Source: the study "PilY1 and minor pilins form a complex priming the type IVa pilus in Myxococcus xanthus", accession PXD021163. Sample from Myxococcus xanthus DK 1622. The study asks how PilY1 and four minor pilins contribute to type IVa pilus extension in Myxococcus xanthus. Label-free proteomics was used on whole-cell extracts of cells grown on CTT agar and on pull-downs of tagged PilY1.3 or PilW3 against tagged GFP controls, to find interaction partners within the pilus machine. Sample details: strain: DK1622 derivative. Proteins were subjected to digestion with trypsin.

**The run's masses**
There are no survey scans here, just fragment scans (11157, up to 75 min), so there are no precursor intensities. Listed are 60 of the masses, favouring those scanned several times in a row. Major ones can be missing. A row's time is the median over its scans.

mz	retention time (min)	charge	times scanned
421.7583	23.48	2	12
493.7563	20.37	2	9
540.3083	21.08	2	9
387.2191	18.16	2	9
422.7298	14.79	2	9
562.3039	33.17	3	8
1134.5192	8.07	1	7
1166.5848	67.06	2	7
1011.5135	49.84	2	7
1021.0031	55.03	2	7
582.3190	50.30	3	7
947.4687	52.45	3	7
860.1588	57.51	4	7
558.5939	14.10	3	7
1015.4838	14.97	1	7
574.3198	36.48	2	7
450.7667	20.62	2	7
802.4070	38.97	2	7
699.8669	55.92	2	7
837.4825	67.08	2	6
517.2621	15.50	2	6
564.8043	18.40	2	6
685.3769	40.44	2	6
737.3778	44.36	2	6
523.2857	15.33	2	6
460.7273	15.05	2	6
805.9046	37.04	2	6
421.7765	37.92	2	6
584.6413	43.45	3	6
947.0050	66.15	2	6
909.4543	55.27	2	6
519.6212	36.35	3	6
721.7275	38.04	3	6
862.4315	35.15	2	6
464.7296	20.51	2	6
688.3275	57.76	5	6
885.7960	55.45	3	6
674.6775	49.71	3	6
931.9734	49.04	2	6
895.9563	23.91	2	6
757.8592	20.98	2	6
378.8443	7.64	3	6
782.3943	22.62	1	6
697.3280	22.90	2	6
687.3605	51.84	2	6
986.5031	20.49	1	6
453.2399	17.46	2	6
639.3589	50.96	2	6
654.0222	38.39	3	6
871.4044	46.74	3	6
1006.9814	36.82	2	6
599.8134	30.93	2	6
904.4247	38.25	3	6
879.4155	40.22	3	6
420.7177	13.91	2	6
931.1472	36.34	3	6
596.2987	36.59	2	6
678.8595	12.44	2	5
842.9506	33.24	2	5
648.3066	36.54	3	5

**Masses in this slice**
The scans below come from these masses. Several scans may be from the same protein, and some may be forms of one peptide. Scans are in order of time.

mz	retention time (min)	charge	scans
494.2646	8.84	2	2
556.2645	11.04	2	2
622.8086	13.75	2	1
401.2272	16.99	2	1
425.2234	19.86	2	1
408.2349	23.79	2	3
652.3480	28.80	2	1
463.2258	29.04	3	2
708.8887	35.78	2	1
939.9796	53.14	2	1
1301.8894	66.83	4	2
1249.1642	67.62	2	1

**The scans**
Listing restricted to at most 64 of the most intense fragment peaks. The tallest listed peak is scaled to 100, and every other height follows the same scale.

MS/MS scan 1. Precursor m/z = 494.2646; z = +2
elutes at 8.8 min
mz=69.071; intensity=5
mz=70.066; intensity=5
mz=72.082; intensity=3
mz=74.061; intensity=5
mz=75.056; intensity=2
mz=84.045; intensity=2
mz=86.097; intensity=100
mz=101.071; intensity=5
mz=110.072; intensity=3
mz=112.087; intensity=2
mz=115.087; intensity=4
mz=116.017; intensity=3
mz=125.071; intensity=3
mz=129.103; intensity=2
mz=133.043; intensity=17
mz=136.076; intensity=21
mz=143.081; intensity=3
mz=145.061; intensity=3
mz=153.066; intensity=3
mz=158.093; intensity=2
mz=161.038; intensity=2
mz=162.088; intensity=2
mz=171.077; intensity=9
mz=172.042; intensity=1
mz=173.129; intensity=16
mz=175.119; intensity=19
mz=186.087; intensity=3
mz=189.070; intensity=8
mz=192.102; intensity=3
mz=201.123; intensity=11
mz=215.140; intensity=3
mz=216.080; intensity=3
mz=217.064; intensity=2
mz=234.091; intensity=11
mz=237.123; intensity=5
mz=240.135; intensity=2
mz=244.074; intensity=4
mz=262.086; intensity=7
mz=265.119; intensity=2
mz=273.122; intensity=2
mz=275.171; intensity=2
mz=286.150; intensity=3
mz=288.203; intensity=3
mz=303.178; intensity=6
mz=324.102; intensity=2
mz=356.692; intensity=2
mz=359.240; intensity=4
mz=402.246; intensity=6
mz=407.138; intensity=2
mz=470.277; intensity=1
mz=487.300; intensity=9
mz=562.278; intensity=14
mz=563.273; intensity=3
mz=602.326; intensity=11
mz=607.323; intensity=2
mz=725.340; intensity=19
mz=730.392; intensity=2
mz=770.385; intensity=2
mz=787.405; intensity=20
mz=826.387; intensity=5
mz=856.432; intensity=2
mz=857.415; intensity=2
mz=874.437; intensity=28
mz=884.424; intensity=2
Peptide call: ISGQDQALR
Est. probability: 0.99
Protein: Uncharacterized protein (MXAN_6084, Q1CZF4)
Ion assignments:
- 84.05: Q-NH3 immonium
- 86.10: L/I immonium
- 101.07: Q immonium
- 112.09: R-NH3 immonium
- 145.06: int. SG
- 158.09: y1-NH3
- 173.13: a2
- 175.12: y1
- 186.09: int. GQ
- 201.12: b2
- 240.14: b3-H2O
- 288.20: y2
- 356.69: y6-H2O++
- 359.24: y3
- 470.28: y4-NH3
- 487.30: y4
- 602.33: y5
- 770.39: y7-NH3
- 787.41: y7
- 856.43: y8-H2O
- 857.42: y8-NH3
- 874.44: y8
Likely co-fragmented peptide: C(cam)TYC(cam)VQR [z=2] - b2 262.09, y2 303.18, y3 402.25, y4 562.28, y5 725.34, y6 826.39

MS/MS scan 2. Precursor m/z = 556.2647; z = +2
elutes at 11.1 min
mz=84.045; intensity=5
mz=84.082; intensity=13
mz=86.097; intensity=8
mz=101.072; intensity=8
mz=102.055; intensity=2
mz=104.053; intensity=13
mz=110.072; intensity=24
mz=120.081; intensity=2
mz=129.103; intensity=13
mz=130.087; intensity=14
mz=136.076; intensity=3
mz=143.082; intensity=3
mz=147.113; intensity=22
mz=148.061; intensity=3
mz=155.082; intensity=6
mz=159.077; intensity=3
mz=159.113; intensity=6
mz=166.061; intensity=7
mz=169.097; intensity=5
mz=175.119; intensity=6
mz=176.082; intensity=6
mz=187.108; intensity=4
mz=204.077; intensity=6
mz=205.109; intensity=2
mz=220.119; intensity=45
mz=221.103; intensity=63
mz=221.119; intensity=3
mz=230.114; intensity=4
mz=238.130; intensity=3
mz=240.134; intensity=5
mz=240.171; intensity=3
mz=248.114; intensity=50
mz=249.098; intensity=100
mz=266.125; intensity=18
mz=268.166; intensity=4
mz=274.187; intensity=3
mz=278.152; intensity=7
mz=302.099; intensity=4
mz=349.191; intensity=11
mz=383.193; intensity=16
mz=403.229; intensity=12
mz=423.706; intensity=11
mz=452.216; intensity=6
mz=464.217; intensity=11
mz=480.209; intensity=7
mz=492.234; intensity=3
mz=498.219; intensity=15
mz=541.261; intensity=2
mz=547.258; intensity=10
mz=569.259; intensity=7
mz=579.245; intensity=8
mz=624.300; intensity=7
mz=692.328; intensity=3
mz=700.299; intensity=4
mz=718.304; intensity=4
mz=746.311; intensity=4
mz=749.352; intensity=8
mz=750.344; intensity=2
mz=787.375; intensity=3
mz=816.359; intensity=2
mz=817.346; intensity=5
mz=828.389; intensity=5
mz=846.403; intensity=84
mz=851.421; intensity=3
Peptide call: QHPGIDDAMK
Est. probability: 0.99
Protein: Uncharacterized protein (MXAN_6084, Q1CZF4)
Ion assignments:
- 84.05: Q-NH3 immonium
- 84.08: K-NH3 immonium
- 86.10: L/I immonium
- 101.07: a1
- 104.05: M immonium
- 110.07: H immonium
- 129.10: y1-H2O
- 130.09: y1-NH3
- 147.11: y1
- 155.08: int. PG
- 238.13: a2
- 248.11: b2-H2O
- 249.10: b2-NH3
- 266.13: b2
- 268.17: int. PGI
- 278.15: y2
- 302.10: int. DDA
- 349.19: y3
- 383.19: int. PGID
- 423.71: y8++
- 464.22: y4
- 492.23: y9++
- 498.22: int. PGIDD
- 547.26: prec-H2O++
- 569.26: int. PGIDDA
- 579.25: y5
- 692.33: y6
- 746.31: b7-NH3
- 749.35: y7
- 816.36: b8-H2O
- 817.35: b8-NH3
- 828.39: y8-H2O
- 846.40: y8

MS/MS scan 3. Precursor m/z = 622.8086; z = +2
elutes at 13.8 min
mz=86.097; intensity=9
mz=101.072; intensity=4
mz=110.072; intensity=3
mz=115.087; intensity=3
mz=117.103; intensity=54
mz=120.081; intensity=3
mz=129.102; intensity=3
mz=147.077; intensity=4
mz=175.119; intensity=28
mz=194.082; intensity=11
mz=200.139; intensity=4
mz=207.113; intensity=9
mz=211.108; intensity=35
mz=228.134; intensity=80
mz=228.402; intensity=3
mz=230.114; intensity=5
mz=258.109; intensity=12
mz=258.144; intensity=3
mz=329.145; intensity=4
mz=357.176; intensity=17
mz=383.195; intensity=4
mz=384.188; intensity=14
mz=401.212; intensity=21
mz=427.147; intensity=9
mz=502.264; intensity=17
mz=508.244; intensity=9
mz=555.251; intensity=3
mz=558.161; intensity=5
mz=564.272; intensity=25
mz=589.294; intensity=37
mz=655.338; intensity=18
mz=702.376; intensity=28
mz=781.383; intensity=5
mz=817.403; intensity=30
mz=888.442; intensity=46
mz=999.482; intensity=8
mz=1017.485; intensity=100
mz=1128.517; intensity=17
Peptide call: VQEADLSTPER
Est. probability: 0.99
Protein: Sodium ABC transporter, permease protein (MXAN_6826, Q1CXD0)
Ion assignments:
- 86.10: L/I immonium
- 101.07: Q immonium
- 175.12: y1
- 200.14: a2
- 211.11: b2-NH3
- 228.13: b2
- 230.11: int. QE-CO
- 258.11: int. QE
- 329.15: int. QEA
- 357.18: b3
- 384.19: y3-NH3
- 401.21: y3
- 502.26: y4
- 564.27: y10-H2O++
- 589.29: y5
- 702.38: y6
- 817.40: y7
- 888.44: y8
- 999.48: y9-H2O
- 1017.49: y9
- 1128.52: y10-NH3

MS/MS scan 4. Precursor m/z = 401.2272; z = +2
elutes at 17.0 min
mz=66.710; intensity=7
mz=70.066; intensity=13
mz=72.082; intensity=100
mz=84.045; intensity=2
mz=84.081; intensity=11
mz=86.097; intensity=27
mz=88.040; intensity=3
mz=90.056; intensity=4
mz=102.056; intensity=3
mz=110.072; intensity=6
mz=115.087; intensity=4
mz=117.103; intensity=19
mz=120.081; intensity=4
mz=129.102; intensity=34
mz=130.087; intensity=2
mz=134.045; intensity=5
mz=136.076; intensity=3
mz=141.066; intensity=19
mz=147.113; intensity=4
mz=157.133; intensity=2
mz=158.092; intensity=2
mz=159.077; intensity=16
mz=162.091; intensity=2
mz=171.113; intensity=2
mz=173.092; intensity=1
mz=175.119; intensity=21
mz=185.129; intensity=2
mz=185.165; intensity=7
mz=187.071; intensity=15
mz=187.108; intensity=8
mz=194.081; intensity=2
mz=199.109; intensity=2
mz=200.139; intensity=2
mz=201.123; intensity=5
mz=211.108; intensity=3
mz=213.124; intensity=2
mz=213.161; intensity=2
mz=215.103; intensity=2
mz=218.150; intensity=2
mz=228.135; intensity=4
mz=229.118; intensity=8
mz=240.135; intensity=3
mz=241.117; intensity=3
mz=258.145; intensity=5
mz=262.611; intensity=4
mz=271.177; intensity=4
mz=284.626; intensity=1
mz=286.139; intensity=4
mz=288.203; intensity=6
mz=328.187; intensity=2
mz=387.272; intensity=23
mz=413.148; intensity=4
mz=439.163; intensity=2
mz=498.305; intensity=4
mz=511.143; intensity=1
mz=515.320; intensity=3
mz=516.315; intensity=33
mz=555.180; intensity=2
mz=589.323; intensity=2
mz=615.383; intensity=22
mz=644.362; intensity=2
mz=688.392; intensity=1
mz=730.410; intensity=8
Peptide call: AVDEIVR
Est. probability: 0.70
Next best: VADEVIR 0.10; AVDEVIR 0.05
Protein: Non-ribosomal peptide synthetase/polyketide synthase (MXAN_3779, Q1D5W2), if the peptide is right
Ion assignments (best match):
- 72.08: V immonium
- 84.05: E-H2O immonium
- 86.10: L/I immonium
- 88.04: D immonium
- 102.06: E immonium
- 158.09: y1-NH3
- 171.11: b2
- 175.12: y1
- 185.17: int. IV-CO
- 187.11: int. VD-CO
- 213.16: int. IV
- 215.10: int. VD
- 258.15: a3
- 286.14: b3
- 387.27: y3
- 498.31: y4-H2O
- 516.32: y4
- 730.41: y6

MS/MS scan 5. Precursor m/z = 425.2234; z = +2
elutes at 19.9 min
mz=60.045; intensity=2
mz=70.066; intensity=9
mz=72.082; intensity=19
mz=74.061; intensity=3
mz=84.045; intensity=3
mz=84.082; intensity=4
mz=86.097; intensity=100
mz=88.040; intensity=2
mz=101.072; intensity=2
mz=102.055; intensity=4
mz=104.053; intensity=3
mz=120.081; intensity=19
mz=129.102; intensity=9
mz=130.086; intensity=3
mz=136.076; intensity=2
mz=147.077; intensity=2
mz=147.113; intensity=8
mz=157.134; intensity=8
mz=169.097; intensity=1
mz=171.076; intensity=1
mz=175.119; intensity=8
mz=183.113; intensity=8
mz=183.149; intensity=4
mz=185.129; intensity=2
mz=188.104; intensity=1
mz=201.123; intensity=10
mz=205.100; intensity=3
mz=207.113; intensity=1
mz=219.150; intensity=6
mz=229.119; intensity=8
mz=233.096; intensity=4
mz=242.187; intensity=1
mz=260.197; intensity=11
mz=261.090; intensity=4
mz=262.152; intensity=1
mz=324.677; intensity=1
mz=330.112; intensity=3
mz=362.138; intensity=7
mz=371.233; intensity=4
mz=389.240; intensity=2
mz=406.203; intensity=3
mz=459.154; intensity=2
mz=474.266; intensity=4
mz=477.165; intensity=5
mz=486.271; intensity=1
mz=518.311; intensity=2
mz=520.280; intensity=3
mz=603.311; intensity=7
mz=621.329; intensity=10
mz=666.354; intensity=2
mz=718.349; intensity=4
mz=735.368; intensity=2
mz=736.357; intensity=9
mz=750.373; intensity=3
Peptide call: LDTMEIK
Est. probability: 0.99
Protein: Large ribosomal subunit protein uL1 (rplA, Q1D7U6)
Ion assignments:
- 74.06: T immonium
- 84.05: E-H2O immonium
- 84.08: K-NH3 immonium
- 86.10: L/I immonium
- 88.04: D immonium
- 102.06: E immonium
- 104.05: M immonium
- 129.10: y1-H2O
- 130.09: y1-NH3
- 147.11: y1
- 201.12: a2
- 205.10: int. TM-CO
- 229.12: b2
- 233.10: int. TM
- 242.19: y2-H2O
- 260.20: y2
- 261.09: int. ME
- 362.14: int. TME
- 371.23: y3-H2O
- 389.24: y3
- 477.17: int. DTME
- 520.28: y4
- 621.33: y5
- 718.35: y6-H2O
- 736.36: y6

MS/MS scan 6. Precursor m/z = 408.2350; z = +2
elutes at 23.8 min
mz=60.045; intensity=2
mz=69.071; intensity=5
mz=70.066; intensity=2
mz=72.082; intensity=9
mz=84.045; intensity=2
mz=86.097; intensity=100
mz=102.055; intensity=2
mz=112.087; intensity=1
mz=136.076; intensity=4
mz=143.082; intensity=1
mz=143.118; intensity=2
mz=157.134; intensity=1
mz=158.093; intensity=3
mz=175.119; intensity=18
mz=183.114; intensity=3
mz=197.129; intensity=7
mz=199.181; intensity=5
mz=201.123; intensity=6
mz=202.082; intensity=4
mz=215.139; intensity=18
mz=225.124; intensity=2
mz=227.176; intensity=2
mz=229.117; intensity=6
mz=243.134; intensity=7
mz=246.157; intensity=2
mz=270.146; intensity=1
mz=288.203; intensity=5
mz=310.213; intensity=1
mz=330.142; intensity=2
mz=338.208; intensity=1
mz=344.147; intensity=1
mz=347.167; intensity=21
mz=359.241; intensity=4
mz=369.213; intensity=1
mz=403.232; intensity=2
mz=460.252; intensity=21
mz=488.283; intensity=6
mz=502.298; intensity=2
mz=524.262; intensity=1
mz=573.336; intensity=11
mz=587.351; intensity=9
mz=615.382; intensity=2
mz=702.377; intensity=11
Peptide call: LDVEALR
Est. probability: 0.60
Next best: IDVEIAR 0.30
More than one sequence is compatible with the scan.
Protein: Non-ribosomal peptide synthetase/polyketide synthase (MXAN_3779, Q1D5W2), if the peptide is right
Ion assignments (best match):
- 72.08: V immonium
- 84.05: E-H2O immonium
- 86.10: L/I immonium
- 102.06: E immonium
- 112.09: R-NH3 immonium
- 158.09: y1-NH3
- 175.12: y1
- 201.12: a2
- 229.12: b2
- 288.20: y2
- 344.15: int. DVE
- 359.24: y3
- 488.28: y4
- 587.35: y5
- 702.38: y6

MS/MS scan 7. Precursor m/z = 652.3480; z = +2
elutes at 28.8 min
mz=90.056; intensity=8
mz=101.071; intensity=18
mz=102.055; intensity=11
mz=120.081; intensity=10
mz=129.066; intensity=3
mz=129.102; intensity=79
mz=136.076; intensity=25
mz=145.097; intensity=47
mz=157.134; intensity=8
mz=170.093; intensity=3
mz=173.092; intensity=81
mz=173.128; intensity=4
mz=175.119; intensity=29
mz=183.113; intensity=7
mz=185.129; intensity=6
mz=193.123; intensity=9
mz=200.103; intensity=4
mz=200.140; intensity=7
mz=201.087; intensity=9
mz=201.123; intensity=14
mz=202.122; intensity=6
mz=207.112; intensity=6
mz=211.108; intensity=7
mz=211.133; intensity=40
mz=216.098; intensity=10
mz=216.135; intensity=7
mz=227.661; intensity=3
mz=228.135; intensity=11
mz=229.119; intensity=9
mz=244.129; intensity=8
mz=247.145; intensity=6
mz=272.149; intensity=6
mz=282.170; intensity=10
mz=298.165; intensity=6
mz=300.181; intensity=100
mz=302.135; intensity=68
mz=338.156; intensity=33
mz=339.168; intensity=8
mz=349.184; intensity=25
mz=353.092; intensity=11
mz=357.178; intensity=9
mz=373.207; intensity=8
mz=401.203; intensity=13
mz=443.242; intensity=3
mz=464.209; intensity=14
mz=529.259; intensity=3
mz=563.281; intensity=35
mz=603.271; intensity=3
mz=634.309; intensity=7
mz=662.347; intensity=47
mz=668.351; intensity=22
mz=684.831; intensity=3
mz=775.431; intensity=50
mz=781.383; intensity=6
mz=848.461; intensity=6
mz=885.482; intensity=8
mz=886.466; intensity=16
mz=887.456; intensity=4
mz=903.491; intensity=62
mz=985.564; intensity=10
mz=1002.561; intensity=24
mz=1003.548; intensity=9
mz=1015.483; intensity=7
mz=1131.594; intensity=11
Peptide call: TAEVQLVVDSSR
Est. probability: 0.99
Protein: Sodium ABC transporter, permease protein (MXAN_6826, Q1CXD0)
Ion assignments:
- 101.07: Q immonium
- 102.06: E immonium
- 145.10: a2
- 173.09: b2
- 175.12: y1
- 200.14: int. VQ-CO
- 201.09: int. AE
- 201.12: int. EV-CO
- 211.11: int. EV-H2O
- 228.14: int. VQ
- 229.12: int. EV
- 302.14: b3
- 339.17: int. EVQ-H2O
- 349.18: y3
- 357.18: int. EVQ
- 373.21: a4
- 401.20: b4
- 443.24: y8-H2O++
- 464.21: y4
- 529.26: b5
- 563.28: y5
- 662.35: y6
- 775.43: y7
- 885.48: y8-H2O
- 886.47: y8-NH3
- 903.49: y8
- 1002.56: y9
- 1131.59: y10

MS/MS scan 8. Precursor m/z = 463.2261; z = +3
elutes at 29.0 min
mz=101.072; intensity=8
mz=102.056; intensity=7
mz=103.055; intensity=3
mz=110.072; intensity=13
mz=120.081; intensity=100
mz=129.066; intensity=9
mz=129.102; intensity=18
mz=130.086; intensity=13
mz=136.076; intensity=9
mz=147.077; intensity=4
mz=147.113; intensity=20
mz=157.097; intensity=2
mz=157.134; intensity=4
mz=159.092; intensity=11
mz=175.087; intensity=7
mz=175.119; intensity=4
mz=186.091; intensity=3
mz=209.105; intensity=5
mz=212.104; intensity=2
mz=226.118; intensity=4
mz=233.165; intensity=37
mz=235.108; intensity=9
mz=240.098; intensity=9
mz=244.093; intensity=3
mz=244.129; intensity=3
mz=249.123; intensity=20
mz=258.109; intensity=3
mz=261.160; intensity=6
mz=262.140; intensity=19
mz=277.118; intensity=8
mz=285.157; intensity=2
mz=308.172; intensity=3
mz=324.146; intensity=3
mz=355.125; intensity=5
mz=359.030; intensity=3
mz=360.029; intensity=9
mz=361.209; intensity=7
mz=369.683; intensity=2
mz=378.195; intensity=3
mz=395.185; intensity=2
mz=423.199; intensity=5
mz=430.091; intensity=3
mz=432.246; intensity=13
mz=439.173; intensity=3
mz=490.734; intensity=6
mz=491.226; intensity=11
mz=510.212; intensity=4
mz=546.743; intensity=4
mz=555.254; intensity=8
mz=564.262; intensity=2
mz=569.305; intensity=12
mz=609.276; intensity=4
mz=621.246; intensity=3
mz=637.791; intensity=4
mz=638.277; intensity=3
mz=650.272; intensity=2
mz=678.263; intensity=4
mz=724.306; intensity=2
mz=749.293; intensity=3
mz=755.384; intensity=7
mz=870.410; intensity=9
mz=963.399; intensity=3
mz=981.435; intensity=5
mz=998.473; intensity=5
Peptide call: LFEQDWHAVDK
Est. probability: 0.99
Protein: Uncharacterized protein (MXAN_6084, Q1CZF4)
Ion assignments:
- 101.07: Q immonium
- 102.06: E immonium
- 110.07: H immonium
- 120.08: F immonium
- 129.10: y1-H2O
- 130.09: y1-NH3
- 147.11: y1
- 159.09: W immonium
- 209.11: int. HA
- 233.17: a2
- 240.10: int. EQ-H2O
- 244.09: int. QD
- 244.13: y2-H2O
- 249.12: int. FE-CO
- 258.11: int. EQ
- 261.16: b2
- 262.14: y2
- 277.12: int. FE
- 285.16: y5++
- 308.17: int. HAV
- 324.15: int. WH
- 361.21: y3
- 369.68: y6-NH3++
- 378.20: y6++
- 395.19: int. WHA
- 423.20: int. HAVD
- 432.25: y4
- 439.17: int. DWH
- 490.73: y8-H2O++
- 491.23: y8-NH3++
- 510.21: int. DWHA
- 555.25: b9-NH3++
- 564.26: y9++
- 569.31: y5
- 637.79: y10++
- 755.38: y6
- 870.41: y7
- 981.44: y8-NH3
- 998.47: y8

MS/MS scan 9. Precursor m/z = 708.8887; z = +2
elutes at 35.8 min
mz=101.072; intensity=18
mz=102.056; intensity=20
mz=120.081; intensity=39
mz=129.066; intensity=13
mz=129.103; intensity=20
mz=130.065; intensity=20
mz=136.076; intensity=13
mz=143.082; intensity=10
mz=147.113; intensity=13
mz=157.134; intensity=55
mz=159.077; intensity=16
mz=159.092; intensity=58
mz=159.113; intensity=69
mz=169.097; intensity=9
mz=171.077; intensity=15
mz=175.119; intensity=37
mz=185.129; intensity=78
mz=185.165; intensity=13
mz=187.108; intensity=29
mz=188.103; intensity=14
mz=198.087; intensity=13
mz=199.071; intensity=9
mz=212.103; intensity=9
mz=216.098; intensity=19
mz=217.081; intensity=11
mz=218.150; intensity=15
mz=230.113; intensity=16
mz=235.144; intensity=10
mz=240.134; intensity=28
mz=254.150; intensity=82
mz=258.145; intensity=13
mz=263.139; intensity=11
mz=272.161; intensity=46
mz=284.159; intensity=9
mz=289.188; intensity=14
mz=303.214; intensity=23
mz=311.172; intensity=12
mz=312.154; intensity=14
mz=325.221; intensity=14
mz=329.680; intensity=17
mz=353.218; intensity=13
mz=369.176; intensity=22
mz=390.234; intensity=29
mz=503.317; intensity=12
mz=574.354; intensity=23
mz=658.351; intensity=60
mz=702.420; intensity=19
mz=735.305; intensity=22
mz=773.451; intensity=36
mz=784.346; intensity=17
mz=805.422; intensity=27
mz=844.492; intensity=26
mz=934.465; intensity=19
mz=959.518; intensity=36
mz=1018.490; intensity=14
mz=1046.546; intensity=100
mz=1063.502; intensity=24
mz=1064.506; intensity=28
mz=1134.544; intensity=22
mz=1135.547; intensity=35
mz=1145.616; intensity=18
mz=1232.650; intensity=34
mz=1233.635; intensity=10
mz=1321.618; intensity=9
Peptide call: IASVSDAAQALTAAK
Est. probability: 0.90
Protein: Protease DO family protein (MXAN_0934, Q1DDS8)
Ion assignments:
- 101.07: Q immonium
- 129.10: y1-H2O
- 143.08: int. AA
- 147.11: y1
- 157.13: a2
- 159.08: int. AS
- 159.11: int. SV-CO
- 169.10: int. SV-H2O
- 185.13: b2
- 187.11: int. SV
- 218.15: y2
- 240.13: int. ASV-H2O
- 254.15: b3-H2O
- 258.15: int. ASV
- 272.16: b3
- 289.19: y3
- 353.22: b4-H2O
- 390.23: y4
- 503.32: y5
- 574.35: y6
- 702.42: y7
- 773.45: y8
- 844.49: y9
- 959.52: y10
- 1046.55: y11
- 1145.62: y12
- 1232.65: y13
Likely co-fragmented peptide: QSIGATDEWAEEFPEEKR [z=3] - y1 175.12, b2 216.10, y2 303.21, y5 658.35, y6 805.42, y7 934.47, y8 1063.50, y9 1134.54

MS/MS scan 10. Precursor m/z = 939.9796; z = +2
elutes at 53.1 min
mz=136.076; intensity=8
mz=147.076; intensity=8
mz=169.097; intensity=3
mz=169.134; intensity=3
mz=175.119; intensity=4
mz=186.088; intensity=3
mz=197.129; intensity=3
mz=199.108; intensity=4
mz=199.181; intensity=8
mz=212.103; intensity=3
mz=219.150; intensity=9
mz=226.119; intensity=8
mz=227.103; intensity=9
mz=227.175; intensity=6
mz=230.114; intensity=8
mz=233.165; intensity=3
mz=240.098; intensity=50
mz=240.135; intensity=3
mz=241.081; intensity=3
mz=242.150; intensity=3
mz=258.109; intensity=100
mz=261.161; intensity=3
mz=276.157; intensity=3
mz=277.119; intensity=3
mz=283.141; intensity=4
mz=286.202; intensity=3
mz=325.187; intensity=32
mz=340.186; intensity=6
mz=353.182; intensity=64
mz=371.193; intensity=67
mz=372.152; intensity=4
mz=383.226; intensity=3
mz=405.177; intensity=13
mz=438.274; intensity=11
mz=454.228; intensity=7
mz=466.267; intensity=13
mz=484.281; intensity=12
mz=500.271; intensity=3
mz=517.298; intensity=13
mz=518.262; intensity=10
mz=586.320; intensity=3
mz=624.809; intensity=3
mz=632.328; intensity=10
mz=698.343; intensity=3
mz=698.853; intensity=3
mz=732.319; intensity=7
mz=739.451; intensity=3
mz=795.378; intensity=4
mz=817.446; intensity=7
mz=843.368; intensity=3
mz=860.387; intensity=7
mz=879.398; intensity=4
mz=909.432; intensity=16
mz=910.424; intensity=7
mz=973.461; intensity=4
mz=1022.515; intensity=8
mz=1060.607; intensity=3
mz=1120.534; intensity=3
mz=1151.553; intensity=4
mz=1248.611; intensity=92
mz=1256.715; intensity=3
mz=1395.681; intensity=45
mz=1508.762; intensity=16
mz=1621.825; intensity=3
Peptide call: EQIIFPEINYDQIEK
Est. probability: 0.99
Protein: Large ribosomal subunit protein uL5 (rplE, Q1D763)
Ion assignments:
- 136.08: Y immonium
- 199.11: int. PE-CO
- 199.18: int. II-CO
- 227.10: int. PE
- 227.18: int. II
- 230.11: a2
- 233.17: int. IF-CO
- 240.10: b2-H2O
- 241.08: b2-NH3
- 242.15: int. QI
- 258.11: b2
- 261.16: int. IF
- 276.16: y2
- 340.19: int. PEI
- 353.18: b3-H2O
- 371.19: b3
- 454.23: int. PEIN
- 466.27: b4-H2O
- 484.28: b4
- 500.27: y4-NH3
- 517.30: y4
- 624.81: y10++
- 632.33: y5
- 698.34: y11++
- 732.32: int. PEINYD
- 909.43: y7
- 1022.52: y8
- 1151.55: y9
- 1248.61: y10
- 1395.68: y11
- 1508.76: y12

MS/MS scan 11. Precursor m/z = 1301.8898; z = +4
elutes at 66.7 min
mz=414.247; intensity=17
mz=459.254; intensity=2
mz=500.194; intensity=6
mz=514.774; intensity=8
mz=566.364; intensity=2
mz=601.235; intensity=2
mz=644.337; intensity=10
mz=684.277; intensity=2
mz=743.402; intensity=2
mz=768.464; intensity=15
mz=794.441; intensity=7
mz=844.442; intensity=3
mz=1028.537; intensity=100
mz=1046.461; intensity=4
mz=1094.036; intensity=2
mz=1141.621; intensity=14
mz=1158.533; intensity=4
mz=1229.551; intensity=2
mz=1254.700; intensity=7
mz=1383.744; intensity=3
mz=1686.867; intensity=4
Peptide call: no confident match

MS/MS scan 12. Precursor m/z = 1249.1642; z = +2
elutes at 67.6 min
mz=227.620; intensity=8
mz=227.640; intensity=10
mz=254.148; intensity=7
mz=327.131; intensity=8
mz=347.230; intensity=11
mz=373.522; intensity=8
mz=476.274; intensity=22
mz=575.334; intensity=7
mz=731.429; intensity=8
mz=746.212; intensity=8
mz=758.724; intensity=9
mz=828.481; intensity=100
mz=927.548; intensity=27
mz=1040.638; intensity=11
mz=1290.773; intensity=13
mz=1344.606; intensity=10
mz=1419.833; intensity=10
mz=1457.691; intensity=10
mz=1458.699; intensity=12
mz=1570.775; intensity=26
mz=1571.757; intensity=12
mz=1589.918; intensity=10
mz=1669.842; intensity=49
Peptide call: ENTESLYAGLEHIIVPGVVESLK
Est. probability: 0.99
Protein: Isocitrate dehydrogenase, NAD-dependent (MXAN_6337, Q1CYR1)
Ion assignments:
- 254.15: int. VPG
- 327.13: b3-H2O
- 347.23: y3
- 476.27: y4
- 575.33: y5
- 731.43: y7
- 828.48: y8
- 927.55: y9
- 1040.64: y10
- 1290.77: y12
- 1344.61: b12
- 1419.83: y13
- 1457.69: b13
- 1458.70: b13 M+1
- 1570.78: b14
- 1589.92: y15
- 1669.84: b15

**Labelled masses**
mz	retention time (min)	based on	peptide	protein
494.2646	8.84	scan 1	ISGQDQALR	Uncharacterized protein (Q1CZF4)
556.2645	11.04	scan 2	QHPGIDDAMK	Uncharacterized protein (Q1CZF4)
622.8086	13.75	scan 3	VQEADLSTPER	Sodium ABC transporter, permease protein (Q1CXD0)
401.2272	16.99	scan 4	AVDEIVR (uncertain)	Non-ribosomal peptide synthetase/polyketide synthase (Q1D5W2), if the peptide is right
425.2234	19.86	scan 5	LDTMEIK	rplA
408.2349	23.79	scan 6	LDVEALR (uncertain)	Non-ribosomal peptide synthetase/polyketide synthase (Q1D5W2), if the peptide is right
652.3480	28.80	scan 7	TAEVQLVVDSSR	Sodium ABC transporter, permease protein (Q1CXD0)
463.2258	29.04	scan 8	LFEQDWHAVDK	Uncharacterized protein (Q1CZF4)
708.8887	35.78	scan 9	IASVSDAAQALTAAK	Protease DO family protein (Q1DDS8)
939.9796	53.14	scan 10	EQIIFPEINYDQIEK	rplE
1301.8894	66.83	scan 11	unassigned	-
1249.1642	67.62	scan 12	ENTESLYAGLEHIIVPGVVESLK	Isocitrate dehydrogenase, NAD-dependent (Q1CYR1)

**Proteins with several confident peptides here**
- Scans 1, 2 and 8: 3 peptides of Uncharacterized protein (MXAN_6084, Q1CZF4). These scans cover residues 84-103 and 114-123 of its 155 residues.
- Scans 3 and 7: 2 peptides of Sodium ABC transporter, permease protein (MXAN_6826, Q1CXD0). These scans cover residues 113-124 and 165-175 of its 390 residues.